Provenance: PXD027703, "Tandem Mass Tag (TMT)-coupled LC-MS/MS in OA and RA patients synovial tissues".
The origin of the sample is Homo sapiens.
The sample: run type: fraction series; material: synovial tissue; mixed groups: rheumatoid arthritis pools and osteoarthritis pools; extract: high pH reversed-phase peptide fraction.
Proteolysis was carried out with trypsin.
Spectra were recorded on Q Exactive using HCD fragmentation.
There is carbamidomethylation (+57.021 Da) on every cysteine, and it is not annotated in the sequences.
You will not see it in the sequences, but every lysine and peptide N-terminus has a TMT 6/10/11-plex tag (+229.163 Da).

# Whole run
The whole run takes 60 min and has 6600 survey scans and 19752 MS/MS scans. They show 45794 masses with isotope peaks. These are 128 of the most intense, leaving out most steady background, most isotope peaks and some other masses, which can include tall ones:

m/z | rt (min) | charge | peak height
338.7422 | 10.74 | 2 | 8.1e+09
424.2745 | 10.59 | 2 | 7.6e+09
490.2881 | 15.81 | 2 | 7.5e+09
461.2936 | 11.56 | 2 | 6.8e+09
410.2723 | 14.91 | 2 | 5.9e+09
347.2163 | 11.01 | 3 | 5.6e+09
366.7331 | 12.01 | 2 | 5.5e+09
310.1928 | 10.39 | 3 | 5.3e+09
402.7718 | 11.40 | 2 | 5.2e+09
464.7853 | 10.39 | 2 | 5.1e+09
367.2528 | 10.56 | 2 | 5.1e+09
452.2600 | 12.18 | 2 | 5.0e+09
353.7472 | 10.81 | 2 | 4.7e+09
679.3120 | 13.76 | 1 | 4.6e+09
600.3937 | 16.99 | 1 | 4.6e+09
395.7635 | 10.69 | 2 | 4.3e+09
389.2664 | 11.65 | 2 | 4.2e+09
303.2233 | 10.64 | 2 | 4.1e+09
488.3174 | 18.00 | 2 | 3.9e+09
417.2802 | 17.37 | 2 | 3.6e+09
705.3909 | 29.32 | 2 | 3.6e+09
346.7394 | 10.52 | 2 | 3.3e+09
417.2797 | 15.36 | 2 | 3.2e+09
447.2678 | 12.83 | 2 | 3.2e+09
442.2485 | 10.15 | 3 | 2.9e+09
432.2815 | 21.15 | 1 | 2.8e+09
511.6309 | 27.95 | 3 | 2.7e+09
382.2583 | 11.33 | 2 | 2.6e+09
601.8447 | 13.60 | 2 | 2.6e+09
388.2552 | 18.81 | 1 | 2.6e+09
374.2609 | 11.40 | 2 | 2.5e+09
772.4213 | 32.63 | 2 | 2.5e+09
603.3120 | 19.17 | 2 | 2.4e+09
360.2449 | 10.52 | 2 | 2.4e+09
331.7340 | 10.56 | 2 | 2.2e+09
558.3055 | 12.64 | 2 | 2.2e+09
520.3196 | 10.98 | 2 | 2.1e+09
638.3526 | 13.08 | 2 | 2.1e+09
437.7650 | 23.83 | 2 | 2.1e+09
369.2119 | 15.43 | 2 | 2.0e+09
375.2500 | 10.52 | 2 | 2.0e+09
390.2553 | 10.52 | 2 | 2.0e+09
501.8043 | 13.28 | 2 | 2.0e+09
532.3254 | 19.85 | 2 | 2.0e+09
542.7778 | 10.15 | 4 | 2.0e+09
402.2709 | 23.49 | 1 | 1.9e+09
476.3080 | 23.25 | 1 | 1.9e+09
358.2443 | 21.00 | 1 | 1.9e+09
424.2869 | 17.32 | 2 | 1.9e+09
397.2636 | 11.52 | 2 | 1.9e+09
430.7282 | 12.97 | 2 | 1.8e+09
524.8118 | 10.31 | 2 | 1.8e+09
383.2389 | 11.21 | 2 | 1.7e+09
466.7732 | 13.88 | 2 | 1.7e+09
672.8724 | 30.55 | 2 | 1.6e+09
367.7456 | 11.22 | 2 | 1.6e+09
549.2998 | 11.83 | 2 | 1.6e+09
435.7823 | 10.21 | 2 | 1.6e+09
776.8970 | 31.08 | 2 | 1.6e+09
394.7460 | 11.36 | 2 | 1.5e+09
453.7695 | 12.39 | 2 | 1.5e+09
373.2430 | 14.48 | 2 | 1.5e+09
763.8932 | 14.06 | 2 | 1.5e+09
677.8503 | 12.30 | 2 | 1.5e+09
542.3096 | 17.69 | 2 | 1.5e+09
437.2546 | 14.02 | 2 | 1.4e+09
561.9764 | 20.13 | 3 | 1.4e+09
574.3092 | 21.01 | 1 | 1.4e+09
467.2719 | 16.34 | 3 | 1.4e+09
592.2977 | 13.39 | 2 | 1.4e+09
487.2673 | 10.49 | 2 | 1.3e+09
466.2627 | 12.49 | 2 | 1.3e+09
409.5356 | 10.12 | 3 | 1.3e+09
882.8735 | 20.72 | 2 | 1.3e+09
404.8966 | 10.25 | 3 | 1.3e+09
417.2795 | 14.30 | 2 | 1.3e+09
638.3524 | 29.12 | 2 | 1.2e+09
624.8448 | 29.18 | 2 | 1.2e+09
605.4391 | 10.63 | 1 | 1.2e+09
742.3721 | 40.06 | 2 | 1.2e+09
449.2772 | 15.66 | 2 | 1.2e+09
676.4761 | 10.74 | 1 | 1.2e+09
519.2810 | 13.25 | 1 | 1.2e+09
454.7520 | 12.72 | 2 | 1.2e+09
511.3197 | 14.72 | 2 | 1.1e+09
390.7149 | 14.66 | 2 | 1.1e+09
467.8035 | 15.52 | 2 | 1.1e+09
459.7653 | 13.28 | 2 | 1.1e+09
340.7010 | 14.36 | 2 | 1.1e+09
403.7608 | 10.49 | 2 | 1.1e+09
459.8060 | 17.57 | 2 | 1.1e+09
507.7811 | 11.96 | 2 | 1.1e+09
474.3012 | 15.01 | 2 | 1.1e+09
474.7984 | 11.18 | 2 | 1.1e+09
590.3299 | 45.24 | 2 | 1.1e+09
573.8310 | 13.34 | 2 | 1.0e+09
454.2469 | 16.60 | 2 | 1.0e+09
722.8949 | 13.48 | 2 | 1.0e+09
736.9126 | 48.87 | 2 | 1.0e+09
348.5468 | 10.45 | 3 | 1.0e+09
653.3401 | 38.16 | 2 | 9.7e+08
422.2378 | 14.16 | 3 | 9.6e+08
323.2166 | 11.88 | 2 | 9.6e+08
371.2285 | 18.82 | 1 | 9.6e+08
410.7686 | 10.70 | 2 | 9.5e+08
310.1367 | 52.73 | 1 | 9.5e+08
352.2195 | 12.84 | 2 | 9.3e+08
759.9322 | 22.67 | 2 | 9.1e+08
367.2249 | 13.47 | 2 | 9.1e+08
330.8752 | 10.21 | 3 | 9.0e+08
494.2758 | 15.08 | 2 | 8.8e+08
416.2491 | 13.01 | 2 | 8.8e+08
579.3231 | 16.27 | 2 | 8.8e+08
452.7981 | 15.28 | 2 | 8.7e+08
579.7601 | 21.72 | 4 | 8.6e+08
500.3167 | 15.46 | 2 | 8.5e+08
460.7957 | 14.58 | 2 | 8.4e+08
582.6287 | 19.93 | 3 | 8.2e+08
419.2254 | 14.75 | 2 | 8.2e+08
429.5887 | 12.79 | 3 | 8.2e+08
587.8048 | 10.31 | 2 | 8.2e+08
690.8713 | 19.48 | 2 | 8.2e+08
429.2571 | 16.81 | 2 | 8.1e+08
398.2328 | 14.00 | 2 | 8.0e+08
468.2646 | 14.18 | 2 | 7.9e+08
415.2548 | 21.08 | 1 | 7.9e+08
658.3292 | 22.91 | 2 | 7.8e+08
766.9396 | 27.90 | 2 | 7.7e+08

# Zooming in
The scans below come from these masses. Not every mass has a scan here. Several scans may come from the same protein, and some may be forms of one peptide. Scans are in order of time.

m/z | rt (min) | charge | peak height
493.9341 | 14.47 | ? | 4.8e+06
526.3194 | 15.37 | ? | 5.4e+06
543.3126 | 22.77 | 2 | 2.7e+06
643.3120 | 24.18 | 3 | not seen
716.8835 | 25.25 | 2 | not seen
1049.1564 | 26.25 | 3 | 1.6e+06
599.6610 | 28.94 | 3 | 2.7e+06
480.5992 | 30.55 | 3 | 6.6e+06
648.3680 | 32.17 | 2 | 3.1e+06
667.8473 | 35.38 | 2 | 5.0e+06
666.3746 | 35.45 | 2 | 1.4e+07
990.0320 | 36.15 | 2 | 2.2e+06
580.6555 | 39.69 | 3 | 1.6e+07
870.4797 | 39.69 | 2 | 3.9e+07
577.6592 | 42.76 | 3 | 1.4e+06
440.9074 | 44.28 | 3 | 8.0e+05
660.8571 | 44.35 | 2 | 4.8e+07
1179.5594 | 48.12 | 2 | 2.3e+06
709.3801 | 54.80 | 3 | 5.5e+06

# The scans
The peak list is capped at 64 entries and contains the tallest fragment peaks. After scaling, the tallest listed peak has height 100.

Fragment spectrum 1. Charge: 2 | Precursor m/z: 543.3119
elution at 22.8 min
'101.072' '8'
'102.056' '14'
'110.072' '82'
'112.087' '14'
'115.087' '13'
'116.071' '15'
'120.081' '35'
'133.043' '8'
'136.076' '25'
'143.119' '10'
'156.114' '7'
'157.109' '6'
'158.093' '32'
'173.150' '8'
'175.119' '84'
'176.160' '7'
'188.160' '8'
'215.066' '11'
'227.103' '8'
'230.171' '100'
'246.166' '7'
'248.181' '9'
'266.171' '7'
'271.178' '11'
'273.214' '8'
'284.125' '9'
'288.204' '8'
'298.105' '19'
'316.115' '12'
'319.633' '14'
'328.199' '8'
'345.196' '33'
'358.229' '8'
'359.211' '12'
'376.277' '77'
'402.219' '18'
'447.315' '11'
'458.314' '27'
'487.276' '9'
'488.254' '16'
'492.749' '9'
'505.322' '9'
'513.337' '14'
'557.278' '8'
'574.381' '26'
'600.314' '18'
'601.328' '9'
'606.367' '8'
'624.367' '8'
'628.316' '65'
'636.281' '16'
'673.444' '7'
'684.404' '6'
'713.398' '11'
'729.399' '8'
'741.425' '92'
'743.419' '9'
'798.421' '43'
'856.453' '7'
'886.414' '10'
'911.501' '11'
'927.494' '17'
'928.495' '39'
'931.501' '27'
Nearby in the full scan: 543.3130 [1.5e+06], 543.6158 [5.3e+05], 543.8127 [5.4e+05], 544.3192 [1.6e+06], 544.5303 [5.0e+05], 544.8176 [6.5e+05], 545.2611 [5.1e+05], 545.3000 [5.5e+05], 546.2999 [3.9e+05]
Proposed peptides:
1) DGPEIGLR [0.98]
Protein: Diacylglycerol kinase alpha (DGKA, P23743)
Assigned peaks: 102.056 (E immonium), 112.087 (R-NH3 immonium), 157.109 (y1-H2O+), 158.093 (y1-NH3+), 175.119 (y1+), 230.171 (whole tag), 271.178 (y2-NH3+), 284.125 (internal GPE), 288.204 (y2+), 328.199 (y3-NH3+), 345.196 (b1+), 402.219 (b2+), 458.314 (y4+), 628.316 (b4+), 684.404 (y6+), 741.425 (y7+), 798.421 (b6+), 911.501 (b7+)

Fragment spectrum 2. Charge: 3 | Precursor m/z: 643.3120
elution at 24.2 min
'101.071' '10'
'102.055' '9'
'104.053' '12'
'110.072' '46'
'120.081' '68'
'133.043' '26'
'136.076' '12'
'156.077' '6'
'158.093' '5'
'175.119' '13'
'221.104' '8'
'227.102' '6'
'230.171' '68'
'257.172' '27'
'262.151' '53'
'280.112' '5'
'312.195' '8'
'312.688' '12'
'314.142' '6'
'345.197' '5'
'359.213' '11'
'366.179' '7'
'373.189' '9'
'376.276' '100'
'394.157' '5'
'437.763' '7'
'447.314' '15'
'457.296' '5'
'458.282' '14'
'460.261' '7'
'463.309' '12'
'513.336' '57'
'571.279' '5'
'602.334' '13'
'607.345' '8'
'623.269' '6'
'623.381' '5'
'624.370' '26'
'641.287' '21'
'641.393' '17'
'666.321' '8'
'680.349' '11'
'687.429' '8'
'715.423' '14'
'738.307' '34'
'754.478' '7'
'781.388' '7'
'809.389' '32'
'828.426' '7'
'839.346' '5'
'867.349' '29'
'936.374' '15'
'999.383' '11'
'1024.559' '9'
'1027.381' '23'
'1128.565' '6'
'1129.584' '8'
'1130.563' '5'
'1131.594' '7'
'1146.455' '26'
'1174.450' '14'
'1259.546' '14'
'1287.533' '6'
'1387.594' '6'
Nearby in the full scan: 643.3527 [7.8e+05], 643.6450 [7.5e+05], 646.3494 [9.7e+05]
Proposed peptides: unidentified

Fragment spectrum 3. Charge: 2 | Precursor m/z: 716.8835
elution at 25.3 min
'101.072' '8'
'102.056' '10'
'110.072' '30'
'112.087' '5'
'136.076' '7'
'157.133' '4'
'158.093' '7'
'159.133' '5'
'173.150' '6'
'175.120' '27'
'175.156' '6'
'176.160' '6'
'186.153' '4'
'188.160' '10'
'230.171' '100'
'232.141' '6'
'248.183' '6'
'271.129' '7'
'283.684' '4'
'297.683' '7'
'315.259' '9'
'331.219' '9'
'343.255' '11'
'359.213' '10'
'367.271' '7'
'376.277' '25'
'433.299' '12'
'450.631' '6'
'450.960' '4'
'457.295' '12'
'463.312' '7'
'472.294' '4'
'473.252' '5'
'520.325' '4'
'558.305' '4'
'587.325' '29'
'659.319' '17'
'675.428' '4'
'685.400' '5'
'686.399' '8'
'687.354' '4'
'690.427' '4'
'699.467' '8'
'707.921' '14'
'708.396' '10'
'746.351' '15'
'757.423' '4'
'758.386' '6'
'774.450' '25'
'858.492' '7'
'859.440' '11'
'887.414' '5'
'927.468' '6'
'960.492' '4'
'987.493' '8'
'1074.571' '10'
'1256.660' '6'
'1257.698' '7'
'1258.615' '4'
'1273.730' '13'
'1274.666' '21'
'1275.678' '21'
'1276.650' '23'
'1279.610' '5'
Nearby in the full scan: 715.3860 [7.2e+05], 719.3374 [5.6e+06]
Proposed peptides:
1) ENADSLQASLR [0.99]
Protein: Apolipoprotein A-IV (APOA4, P06727)
Assigned peaks: 101.072 (Q immonium), 102.056 (E immonium), 112.087 (R-NH3 immonium), 158.093 (y1-NH3+), 175.120 (y1+), 230.171 (whole tag), 331.219 (a1+), 359.213 (b1+), 473.252 (b2+), 659.319 (b4+), 746.351 (b5+), 757.423 (y7-NH3+), 774.450 (y7+), 859.440 (b6+), 960.492 (y9+), 987.493 (b7+), 1074.571 (y10+)

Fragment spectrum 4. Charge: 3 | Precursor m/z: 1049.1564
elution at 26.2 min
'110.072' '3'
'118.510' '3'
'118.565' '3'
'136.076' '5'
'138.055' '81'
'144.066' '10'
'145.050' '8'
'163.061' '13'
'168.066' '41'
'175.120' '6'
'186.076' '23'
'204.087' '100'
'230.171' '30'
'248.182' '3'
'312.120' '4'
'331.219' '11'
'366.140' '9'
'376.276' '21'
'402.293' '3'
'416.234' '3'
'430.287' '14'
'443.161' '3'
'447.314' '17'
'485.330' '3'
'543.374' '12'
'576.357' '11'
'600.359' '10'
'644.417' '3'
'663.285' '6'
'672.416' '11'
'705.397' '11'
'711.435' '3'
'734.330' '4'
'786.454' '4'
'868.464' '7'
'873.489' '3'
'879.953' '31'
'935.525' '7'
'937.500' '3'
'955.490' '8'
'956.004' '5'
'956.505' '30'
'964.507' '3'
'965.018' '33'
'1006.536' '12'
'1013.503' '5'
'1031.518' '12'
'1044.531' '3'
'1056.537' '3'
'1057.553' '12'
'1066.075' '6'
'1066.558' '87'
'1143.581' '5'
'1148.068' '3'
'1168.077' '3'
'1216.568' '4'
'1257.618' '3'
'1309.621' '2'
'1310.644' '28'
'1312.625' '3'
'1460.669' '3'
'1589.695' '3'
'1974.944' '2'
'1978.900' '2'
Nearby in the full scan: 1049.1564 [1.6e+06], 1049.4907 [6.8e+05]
Proposed peptides:
1) TVLEN[Glycan:HexNAc2Hex5]STSYEEAK [0.90]
Protein: Acid ceramidase (ASAH1, Q13510)
Assigned peaks: 136.076 (Y immonium), 138.055 (HexNAc fragment oxonium), 144.066 (HexNAc fragment oxonium), 168.066 (HexNAc-2H2O oxonium), 186.076 (HexNAc-H2O oxonium), 204.087 (HexNAc oxonium), 230.171 (whole tag), 331.219 (b1+), 366.140 (HexHexNAc oxonium), 376.276 (y1+), 402.293 (a2+), 430.287 (b2+), 447.314 (y2+), 543.374 (b3+), 576.357 (y3+), 644.417 (a4+), 672.416 (b4+), 705.397 (y4+), 786.454 (b5+), 868.464 (y5+), 873.489 (b6+), 955.490 (y6+), 965.018 (Y0++), 1056.537 (y7+), 1066.558 (Y1++), 1143.581 (y8+), 1257.618 (y9+)

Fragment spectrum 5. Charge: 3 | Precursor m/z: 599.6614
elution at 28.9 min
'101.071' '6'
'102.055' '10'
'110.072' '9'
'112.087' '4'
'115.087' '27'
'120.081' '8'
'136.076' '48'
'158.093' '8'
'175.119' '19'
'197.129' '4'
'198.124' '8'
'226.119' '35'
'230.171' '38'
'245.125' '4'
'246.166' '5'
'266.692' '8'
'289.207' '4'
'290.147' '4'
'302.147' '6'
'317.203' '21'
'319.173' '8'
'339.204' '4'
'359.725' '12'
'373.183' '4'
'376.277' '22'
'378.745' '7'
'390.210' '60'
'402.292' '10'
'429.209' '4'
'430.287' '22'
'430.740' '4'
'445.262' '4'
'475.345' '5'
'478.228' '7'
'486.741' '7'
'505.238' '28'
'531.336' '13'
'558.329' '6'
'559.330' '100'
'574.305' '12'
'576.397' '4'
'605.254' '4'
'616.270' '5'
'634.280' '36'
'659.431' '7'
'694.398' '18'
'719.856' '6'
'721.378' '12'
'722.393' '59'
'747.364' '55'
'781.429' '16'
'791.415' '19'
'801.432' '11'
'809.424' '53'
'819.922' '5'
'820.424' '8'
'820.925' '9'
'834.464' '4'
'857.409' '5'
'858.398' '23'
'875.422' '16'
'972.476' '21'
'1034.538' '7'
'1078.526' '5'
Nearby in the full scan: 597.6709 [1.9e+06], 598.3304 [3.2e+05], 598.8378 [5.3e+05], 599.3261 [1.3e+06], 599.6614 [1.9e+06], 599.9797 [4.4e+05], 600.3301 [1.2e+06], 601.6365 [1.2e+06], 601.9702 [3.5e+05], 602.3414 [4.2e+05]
Proposed peptides:
1) SQEFLEDADRK at M+1 [0.85]
Protein: Vascular cell adhesion protein 1 (VCAM1, P19320)
Assigned peaks: 101.071 (Q immonium), 102.055 (E immonium), 112.087 (R-NH3 immonium), 120.081 (F immonium), 230.171 (whole tag), 266.692 (y2++), 289.207 (a1+), 317.203 (b1+), 359.725 (y4++), 376.277 (y1+), 445.262 (b2+), 574.305 (b3+), 721.378 (b4+), 834.464 (b5+), 1078.526 (b7+)

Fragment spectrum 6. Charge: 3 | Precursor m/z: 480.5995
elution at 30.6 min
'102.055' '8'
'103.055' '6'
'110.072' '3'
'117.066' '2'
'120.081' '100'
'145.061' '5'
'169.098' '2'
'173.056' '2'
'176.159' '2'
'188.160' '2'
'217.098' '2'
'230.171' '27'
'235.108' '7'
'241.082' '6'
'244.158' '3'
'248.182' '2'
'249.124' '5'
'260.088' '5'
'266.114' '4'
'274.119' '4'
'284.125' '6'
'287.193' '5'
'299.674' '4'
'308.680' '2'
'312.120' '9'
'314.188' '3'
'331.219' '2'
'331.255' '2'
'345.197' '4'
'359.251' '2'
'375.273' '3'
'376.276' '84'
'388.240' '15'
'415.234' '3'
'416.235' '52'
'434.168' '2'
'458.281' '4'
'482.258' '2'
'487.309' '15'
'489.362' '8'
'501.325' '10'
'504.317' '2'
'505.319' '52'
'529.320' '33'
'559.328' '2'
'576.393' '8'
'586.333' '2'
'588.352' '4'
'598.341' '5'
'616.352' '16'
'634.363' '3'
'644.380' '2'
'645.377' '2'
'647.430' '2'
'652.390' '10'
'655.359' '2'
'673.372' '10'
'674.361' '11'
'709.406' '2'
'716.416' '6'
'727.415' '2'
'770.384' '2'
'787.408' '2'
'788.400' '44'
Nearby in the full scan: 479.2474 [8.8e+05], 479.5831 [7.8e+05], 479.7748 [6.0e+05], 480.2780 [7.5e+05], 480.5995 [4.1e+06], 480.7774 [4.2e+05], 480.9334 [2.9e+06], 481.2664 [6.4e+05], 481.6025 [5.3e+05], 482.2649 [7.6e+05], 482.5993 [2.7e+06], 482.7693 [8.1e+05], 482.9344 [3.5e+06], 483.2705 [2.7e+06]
Proposed peptides:
1) GELSGDFEK [0.99]
Protein: Annexin A6 (ANXA6, P08133)
Assigned peaks: 102.055 (E immonium), 117.066 (internal SG-CO), 120.081 (F immonium), 145.061 (internal SG), 173.056 (internal GD), 230.171 (whole tag), 244.158 (y2-H2O++), 260.088 (internal SGD), 287.193 (b1+), 359.251 (y1-NH3+), 376.276 (y1+), 388.240 (a2+), 416.235 (b2+), 487.309 (y2-H2O+), 501.325 (a3+), 505.319 (y2+), 529.320 (b3+), 598.341 (b4-H2O+), 616.352 (b4+), 645.377 (a5+), 652.390 (y3+), 655.359 (b5-H2O+), 673.372 (b5+), 770.384 (b6-H2O+), 788.400 (b6+)

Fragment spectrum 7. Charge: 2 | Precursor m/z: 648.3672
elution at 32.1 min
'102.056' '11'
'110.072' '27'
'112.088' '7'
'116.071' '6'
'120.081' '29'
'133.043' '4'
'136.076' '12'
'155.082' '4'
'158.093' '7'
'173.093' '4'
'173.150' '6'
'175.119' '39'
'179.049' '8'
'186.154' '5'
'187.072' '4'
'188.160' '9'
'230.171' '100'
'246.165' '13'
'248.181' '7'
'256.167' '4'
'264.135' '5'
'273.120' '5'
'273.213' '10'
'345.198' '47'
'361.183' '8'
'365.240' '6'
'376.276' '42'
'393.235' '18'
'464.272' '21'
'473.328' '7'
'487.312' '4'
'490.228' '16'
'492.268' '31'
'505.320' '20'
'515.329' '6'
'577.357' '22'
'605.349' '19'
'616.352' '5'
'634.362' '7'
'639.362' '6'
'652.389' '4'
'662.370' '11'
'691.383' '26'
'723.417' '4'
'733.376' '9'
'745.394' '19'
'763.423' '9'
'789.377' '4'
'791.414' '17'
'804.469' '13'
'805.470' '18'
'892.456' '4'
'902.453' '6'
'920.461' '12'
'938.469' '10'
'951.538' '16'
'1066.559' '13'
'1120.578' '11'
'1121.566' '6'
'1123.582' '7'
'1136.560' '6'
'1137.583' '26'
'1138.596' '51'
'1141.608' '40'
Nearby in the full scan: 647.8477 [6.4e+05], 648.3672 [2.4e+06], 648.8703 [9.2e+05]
Proposed peptides:
1) DFLGEEK [0.99]
Protein: Endoplasmic reticulum aminopeptidase 2 (ERAP2, Q6P179)
Assigned peaks: 102.056 (E immonium), 120.081 (F immonium), 230.171 (whole tag), 345.198 (b1+), 376.276 (y1+), 464.272 (a2+), 487.312 (y2-H2O+), 492.268 (b2+), 505.320 (y2+), 577.357 (a3+), 605.349 (b3+), 616.352 (y3-H2O+), 634.362 (y3+), 639.362 (p-H2O++), 662.370 (b4+), 691.383 (y4+), 763.423 (a5+), 791.414 (b5+), 804.469 (y5+), 902.453 (b6-H2O+), 920.461 (b6+), 951.538 (y6+)

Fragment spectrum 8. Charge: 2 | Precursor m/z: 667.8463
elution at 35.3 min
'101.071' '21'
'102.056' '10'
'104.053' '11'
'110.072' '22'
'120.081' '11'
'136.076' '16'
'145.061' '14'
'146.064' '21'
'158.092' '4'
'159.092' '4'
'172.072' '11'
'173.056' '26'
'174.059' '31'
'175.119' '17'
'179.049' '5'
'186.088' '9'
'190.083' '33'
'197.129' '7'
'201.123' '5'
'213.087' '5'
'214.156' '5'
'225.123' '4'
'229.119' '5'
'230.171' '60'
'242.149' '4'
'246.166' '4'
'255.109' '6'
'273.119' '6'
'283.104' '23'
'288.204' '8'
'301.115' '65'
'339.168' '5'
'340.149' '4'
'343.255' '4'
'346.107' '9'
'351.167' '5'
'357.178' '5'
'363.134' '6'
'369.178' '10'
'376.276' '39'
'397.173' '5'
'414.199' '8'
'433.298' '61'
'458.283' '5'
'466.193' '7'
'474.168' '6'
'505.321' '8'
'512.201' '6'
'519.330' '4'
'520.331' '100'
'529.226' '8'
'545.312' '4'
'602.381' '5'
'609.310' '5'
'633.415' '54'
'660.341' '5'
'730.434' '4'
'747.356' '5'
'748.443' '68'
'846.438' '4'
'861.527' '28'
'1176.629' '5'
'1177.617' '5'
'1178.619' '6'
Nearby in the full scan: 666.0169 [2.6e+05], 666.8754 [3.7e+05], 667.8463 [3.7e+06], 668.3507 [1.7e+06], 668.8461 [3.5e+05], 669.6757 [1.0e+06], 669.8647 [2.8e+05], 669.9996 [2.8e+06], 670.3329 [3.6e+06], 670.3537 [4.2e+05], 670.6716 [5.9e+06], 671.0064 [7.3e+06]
Proposed peptides: not identified

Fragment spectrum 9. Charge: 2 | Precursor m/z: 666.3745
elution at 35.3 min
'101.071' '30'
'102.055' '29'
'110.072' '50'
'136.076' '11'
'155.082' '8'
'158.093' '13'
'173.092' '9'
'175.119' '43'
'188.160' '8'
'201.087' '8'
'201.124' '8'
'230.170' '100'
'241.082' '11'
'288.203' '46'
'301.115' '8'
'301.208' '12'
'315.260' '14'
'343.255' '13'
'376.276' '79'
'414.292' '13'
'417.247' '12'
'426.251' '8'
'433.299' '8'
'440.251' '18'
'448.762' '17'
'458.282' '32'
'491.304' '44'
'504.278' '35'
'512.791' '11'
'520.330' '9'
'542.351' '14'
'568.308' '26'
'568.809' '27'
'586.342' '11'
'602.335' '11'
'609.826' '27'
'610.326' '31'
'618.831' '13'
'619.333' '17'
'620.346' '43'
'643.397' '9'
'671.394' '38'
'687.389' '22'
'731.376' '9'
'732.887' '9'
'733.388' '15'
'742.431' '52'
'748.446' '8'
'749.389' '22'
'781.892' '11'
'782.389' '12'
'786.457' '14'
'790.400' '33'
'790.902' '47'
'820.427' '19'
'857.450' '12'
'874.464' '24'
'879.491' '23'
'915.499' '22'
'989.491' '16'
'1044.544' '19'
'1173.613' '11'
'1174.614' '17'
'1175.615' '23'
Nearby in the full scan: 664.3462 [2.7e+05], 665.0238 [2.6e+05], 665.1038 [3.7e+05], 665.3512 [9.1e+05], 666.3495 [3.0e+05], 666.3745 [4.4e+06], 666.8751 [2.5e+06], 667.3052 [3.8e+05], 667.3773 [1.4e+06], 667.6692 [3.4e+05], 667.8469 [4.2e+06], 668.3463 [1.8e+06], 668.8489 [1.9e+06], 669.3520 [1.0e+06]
Proposed peptides:
1) IDQTVEELR [0.99]
Protein: Apolipoprotein A-IV (APOA4, P06727)
Assigned peaks: 101.071 (Q immonium), 102.055 (E immonium), 158.093 (y1-NH3+), 175.119 (y1+), 230.170 (whole tag), 288.203 (y2+), 315.260 (a1+), 343.255 (b1+), 417.247 (y3+), 458.282 (b2+), 586.342 (b3+), 687.389 (b4+), 786.457 (b5+), 874.464 (y7+), 915.499 (b6+), 989.491 (y8+), 1044.544 (b7+)

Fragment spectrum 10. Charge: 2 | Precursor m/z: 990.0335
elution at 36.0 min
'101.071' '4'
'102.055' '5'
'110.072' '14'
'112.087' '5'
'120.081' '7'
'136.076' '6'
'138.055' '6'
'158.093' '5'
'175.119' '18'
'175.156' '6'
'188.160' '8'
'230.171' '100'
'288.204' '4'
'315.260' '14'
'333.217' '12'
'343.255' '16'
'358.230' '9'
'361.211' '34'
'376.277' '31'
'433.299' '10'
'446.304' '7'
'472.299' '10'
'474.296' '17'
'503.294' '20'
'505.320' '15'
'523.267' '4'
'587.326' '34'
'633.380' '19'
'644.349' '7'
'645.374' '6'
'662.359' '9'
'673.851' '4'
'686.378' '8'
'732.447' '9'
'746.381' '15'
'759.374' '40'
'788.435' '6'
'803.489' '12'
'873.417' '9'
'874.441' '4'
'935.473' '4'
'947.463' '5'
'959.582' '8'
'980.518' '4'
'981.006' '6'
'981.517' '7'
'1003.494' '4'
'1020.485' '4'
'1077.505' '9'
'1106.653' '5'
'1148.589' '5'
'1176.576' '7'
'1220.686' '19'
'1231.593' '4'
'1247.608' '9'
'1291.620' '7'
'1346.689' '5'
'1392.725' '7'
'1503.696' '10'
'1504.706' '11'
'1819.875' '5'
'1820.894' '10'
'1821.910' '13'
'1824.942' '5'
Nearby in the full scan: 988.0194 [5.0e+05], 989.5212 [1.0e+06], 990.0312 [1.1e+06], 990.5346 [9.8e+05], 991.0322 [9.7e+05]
Proposed peptides:
1) IEDGN[Deamidated]NFGVAVQEK [0.99]
Protein: Proteasome activator complex subunit 1 (PSME1, Q06323)
Assigned peaks: 101.071 (Q immonium), 102.055 (E immonium), 120.081 (F immonium), 230.171 (whole tag), 315.260 (a1+), 343.255 (b1+), 376.277 (y1+), 472.299 (b2+), 505.320 (y2+), 587.326 (b3+), 633.380 (y3+), 644.349 (b4+), 732.447 (y4+), 759.374 (b5+), 803.489 (y5+), 873.417 (b6+), 959.582 (y7+), 981.517 (p-NH3++), 1020.485 (b7+), 1077.505 (b8+), 1106.653 (y8+), 1148.589 (a9+), 1176.576 (b9+), 1220.686 (y9+), 1247.608 (b10+), 1346.689 (b11+), 1392.725 (y11+)

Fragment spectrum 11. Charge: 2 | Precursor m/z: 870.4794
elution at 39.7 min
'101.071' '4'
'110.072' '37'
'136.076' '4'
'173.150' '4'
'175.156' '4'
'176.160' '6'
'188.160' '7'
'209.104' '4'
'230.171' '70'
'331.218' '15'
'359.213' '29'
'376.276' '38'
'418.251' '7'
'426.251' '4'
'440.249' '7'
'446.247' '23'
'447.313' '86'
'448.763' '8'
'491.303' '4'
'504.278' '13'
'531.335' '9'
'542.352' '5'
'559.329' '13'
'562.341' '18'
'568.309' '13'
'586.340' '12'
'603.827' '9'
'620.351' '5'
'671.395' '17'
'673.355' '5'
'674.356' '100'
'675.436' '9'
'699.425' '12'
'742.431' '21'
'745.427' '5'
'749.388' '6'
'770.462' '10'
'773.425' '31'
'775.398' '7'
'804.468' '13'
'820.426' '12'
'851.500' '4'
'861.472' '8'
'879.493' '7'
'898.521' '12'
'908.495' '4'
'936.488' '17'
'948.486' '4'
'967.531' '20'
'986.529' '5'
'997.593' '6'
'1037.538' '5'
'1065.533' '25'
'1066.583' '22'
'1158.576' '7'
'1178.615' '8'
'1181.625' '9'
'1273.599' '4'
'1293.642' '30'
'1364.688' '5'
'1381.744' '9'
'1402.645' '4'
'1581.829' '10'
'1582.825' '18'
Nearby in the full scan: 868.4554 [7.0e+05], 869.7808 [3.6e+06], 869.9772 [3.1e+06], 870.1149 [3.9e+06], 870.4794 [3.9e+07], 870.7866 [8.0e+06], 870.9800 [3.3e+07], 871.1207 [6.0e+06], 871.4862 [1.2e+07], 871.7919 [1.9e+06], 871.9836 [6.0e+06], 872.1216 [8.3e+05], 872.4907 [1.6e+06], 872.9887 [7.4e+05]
Proposed peptides:
1) ESLDVYELDAK [0.99]
Protein: Acid ceramidase (ASAH1, Q13510)
Assigned peaks: 136.076 (Y immonium), 230.171 (whole tag), 331.218 (a1+), 359.213 (b1+), 376.276 (y1+), 418.251 (a2+), 446.247 (b2+), 447.313 (y2+), 531.335 (a3+), 559.329 (b3+), 562.341 (y3+), 674.356 (b4+), 745.427 (a5+), 773.425 (b5+), 804.468 (y5+), 861.472 (p-H2O++), 908.495 (a6+), 936.488 (b6+), 967.531 (y6+), 1037.538 (a7+), 1065.533 (b7+), 1178.615 (b8+), 1181.625 (y8+), 1293.642 (b9+), 1364.688 (b10+), 1381.744 (y10+)

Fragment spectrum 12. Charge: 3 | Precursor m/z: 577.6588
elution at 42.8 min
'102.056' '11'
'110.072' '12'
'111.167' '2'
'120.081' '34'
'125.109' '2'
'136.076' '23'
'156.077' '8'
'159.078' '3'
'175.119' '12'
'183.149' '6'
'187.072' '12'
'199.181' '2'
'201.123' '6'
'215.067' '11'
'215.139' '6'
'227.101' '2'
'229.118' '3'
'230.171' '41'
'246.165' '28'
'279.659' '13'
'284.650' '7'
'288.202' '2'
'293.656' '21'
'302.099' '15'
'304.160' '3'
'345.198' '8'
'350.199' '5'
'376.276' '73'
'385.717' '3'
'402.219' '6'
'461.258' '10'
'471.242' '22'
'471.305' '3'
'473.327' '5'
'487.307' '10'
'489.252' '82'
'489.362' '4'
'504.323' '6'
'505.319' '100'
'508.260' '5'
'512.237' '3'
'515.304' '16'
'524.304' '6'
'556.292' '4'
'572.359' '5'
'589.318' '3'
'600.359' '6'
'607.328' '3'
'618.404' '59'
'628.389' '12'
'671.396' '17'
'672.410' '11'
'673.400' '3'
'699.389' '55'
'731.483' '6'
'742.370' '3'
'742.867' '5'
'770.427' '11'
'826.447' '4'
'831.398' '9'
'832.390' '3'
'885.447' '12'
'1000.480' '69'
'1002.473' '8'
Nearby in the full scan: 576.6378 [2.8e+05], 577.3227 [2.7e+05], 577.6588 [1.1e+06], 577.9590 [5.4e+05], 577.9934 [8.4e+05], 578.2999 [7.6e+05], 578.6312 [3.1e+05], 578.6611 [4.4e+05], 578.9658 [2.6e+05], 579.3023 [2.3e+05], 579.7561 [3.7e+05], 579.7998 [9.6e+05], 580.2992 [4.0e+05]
Proposed peptides:
1) DGSPIADDLLEK [0.99]
Protein: Neurolysin, mitochondrial (NLN, Q9BYT8)
Assigned peaks: 102.056 (E immonium), 159.078 (internal AD-CO), 187.072 (internal AD), 201.123 (internal DL-CO), 229.118 (internal DL), 230.171 (whole tag), 302.099 (internal ADD), 345.198 (b1+), 376.276 (y1+), 402.219 (b2+), 461.258 (a3+), 471.242 (b3-H2O+), 487.307 (y2-H2O+), 489.252 (b3+), 505.319 (y2+), 512.237 (internal PIADD), 618.404 (y3+), 671.396 (a5+), 699.389 (b5+), 731.483 (y4+), 770.427 (b6+), 885.447 (b7+), 1000.480 (b8+)

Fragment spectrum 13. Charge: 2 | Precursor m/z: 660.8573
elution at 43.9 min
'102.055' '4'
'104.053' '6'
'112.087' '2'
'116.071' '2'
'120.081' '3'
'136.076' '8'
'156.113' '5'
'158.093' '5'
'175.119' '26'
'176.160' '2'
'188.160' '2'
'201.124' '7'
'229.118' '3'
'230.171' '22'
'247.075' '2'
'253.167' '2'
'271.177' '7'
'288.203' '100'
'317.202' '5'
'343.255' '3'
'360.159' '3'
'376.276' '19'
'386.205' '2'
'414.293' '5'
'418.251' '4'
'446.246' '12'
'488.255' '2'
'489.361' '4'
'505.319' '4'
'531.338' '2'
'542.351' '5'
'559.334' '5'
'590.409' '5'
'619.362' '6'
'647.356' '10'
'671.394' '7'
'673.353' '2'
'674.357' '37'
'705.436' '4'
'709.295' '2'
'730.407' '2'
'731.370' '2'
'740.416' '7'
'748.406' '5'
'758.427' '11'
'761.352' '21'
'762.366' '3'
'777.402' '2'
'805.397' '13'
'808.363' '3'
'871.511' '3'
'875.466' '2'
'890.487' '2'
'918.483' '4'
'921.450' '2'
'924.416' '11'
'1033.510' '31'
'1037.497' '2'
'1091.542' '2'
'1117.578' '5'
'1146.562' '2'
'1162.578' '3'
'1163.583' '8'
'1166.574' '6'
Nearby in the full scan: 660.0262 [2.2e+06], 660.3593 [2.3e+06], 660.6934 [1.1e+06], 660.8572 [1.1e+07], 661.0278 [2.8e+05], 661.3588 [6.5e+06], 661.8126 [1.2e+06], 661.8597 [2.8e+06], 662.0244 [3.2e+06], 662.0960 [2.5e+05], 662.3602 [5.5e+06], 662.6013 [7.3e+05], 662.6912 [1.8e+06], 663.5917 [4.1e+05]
Proposed peptides:
1) SELDMLDIR [0.99]
Protein: Annexin A6 (ANXA6, P08133)
Assigned peaks: 102.055 (E immonium), 104.053 (M immonium), 112.087 (R-NH3 immonium), 158.093 (y1-NH3+), 175.119 (y1+), 201.124 (internal LD-CO), 229.118 (internal LD), 230.171 (whole tag), 247.075 (internal DM), 271.177 (y2-NH3+), 288.203 (y2+), 317.202 (b1+), 360.159 (internal LDM), 386.205 (y3-NH3+), 418.251 (a2+), 446.246 (b2+), 531.338 (a3+), 559.334 (b3+), 647.356 (y5+), 674.357 (b4+), 777.402 (a5+), 805.397 (b5+), 875.466 (y7+), 890.487 (a6+), 918.483 (b6+), 1033.510 (b7+)

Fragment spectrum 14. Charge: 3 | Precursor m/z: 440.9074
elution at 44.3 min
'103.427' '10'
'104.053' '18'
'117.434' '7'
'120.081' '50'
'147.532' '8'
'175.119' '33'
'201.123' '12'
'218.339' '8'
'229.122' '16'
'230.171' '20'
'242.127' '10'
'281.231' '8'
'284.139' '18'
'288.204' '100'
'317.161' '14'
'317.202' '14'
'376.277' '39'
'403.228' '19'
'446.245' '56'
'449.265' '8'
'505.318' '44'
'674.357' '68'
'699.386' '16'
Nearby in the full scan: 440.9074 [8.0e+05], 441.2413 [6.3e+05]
The same neutral mass as scan 13, in a different charge state and at about the same time. Shared peaks include scan 13's b1+, b2+, b4+, y1+ and y2+.
Proposed peptides:
1) SELDMLDIR [0.99]
Protein: Annexin A6 (ANXA6, P08133)
Assigned peaks: 104.053 (M immonium), 175.119 (y1+), 230.171 (whole tag), 288.204 (y2+), 317.202 (b1+), 403.228 (y3+), 446.245 (b2+), 674.357 (b4+)

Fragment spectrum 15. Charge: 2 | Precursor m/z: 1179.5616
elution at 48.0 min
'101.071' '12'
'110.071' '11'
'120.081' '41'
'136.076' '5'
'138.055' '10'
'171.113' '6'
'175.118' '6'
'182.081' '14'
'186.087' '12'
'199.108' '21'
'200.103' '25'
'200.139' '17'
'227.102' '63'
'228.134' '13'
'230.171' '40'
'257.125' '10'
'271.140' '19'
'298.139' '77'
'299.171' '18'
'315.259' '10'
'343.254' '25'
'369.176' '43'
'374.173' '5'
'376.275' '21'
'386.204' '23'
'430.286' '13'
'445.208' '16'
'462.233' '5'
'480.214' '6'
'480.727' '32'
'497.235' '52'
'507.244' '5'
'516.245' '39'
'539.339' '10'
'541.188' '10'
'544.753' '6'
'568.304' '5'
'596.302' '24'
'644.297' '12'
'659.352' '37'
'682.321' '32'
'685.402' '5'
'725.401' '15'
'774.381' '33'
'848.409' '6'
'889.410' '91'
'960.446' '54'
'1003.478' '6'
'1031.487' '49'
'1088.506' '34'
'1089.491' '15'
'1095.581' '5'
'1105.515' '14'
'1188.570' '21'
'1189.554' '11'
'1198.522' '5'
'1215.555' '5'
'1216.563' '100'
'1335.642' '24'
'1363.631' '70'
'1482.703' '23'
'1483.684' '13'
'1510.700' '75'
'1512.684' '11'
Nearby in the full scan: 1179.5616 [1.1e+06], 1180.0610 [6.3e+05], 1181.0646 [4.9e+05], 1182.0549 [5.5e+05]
Proposed peptides:
1) LSGGDDDAAGQFFPEAAQVAY [0.99]
Protein: Annexin A6 (ANXA6, P08133)
Assigned peaks: 101.071 (Q immonium), 120.081 (F immonium), 136.076 (Y immonium), 171.113 (internal VA), 182.081 (y1+), 186.087 (internal GQ), 199.108 (internal PE-CO), 200.103 (internal AQ), 200.139 (internal QV-CO), 227.102 (internal PE), 228.134 (internal QV), 230.171 (whole tag), 257.125 (internal AGQ), 271.140 (internal AAQ), 298.139 (internal PEA), 299.171 (internal AQV), 315.259 (a1+), 343.254 (b1+), 369.176 (internal PEAA), 374.173 (internal FPE), 430.286 (b2+), 445.208 (internal FPEA), 462.233 (y4-H2O+), 497.235 (internal PEAAQ), 596.302 (internal PEAAQV), 659.352 (b5+), 774.381 (b6+), 848.409 (y8+), 889.410 (b7+), 960.446 (b8+), 1031.487 (b9+), 1088.506 (b10+), 1188.570 (a11+), 1216.563 (b11+), 1335.642 (a12+), 1363.631 (b12+), 1482.703 (a13+), 1510.700 (b13+)

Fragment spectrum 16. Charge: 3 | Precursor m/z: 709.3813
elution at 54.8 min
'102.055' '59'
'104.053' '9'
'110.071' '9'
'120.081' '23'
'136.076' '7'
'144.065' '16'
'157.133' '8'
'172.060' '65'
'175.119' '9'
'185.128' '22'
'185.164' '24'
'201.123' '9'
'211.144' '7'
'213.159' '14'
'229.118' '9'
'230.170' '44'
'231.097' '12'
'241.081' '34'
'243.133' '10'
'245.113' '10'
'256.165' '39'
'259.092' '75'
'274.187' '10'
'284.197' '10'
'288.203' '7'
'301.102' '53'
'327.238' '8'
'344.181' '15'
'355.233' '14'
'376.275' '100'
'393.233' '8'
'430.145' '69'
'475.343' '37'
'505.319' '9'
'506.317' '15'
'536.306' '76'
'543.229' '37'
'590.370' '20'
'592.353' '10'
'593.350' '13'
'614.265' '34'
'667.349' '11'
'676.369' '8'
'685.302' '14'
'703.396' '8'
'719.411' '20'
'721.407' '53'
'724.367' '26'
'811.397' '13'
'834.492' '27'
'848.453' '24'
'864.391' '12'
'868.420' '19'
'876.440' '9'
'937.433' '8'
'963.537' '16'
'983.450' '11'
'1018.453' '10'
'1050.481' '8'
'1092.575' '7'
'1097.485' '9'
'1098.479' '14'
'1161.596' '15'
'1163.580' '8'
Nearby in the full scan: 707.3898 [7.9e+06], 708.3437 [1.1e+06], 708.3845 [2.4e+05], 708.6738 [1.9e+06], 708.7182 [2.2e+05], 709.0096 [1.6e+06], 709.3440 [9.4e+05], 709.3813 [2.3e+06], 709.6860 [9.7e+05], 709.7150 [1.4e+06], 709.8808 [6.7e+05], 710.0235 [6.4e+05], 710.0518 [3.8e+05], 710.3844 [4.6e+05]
Proposed peptides:
1) YLSQLEESVEEDVK [0.99]
Protein: Receptor-interacting serine/threonine-protein kinase 1 (RIPK1, Q13546)
Assigned peaks: 102.055 (E immonium), 136.076 (Y immonium), 230.170 (whole tag), 376.275 (y1+), 393.233 (b1+), 475.343 (y2+), 506.317 (b2+), 590.370 (y3+), 593.350 (b3+), 703.396 (b4-H2O+), 719.411 (y4+), 721.407 (b4+), 834.492 (b5+), 848.453 (y5+), 963.537 (b6+), 1092.575 (b7+), 1161.596 (b8-H2O+)

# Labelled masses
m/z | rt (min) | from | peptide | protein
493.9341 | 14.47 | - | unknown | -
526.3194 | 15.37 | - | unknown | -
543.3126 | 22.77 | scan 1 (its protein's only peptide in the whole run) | DGPEIGLR | DGKA (rests on one peptide)
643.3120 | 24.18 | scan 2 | unknown | -
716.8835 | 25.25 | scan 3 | ENADSLQASLR | APOA4
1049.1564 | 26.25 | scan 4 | TVLEN[Glycan:HexNAc2Hex5]STSYEEAK | ASAH1
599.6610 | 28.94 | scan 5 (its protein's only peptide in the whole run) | SQEFLEDADRK at M+1 | VCAM1 (rests on one peptide)
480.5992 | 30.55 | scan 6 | GELSGDFEK | ANXA6
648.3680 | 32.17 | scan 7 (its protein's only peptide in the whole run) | DFLGEEK | ERAP2 (rests on one peptide)
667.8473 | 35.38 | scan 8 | unknown | -
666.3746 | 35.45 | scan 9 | IDQTVEELR | APOA4
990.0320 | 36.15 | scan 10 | IEDGN[Deamidated]NFGVAVQEK | PSME1
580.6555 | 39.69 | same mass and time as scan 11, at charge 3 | ESLDVYELDAK | ASAH1
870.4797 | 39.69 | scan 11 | ESLDVYELDAK | ASAH1
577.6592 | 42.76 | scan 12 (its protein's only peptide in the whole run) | DGSPIADDLLEK | NLN (rests on one peptide)
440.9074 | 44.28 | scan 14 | SELDMLDIR | ANXA6
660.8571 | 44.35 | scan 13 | SELDMLDIR | ANXA6
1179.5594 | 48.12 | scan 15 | LSGGDDDAAGQFFPEAAQVAY | ANXA6
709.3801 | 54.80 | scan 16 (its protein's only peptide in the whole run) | YLSQLEESVEEDVK | RIPK1 (rests on one peptide)

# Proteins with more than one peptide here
- Scans 3 and 9: 2 peptides of Apolipoprotein A-IV (APOA4, P06727). These scans cover residues 170-180 and 212-220 of its 396 residues.
- Scans 4 and 11: 2 peptides of Acid ceramidase (ASAH1, Q13510). These scans cover residues 255-267 and 300-310 of its 395 residues.
- Scans 6, 13, 14 and 15: 3 peptides of Annexin A6 (ANXA6, P08133). These scans cover residues 232-240, 282-290 and 320-340 of its 673 residues.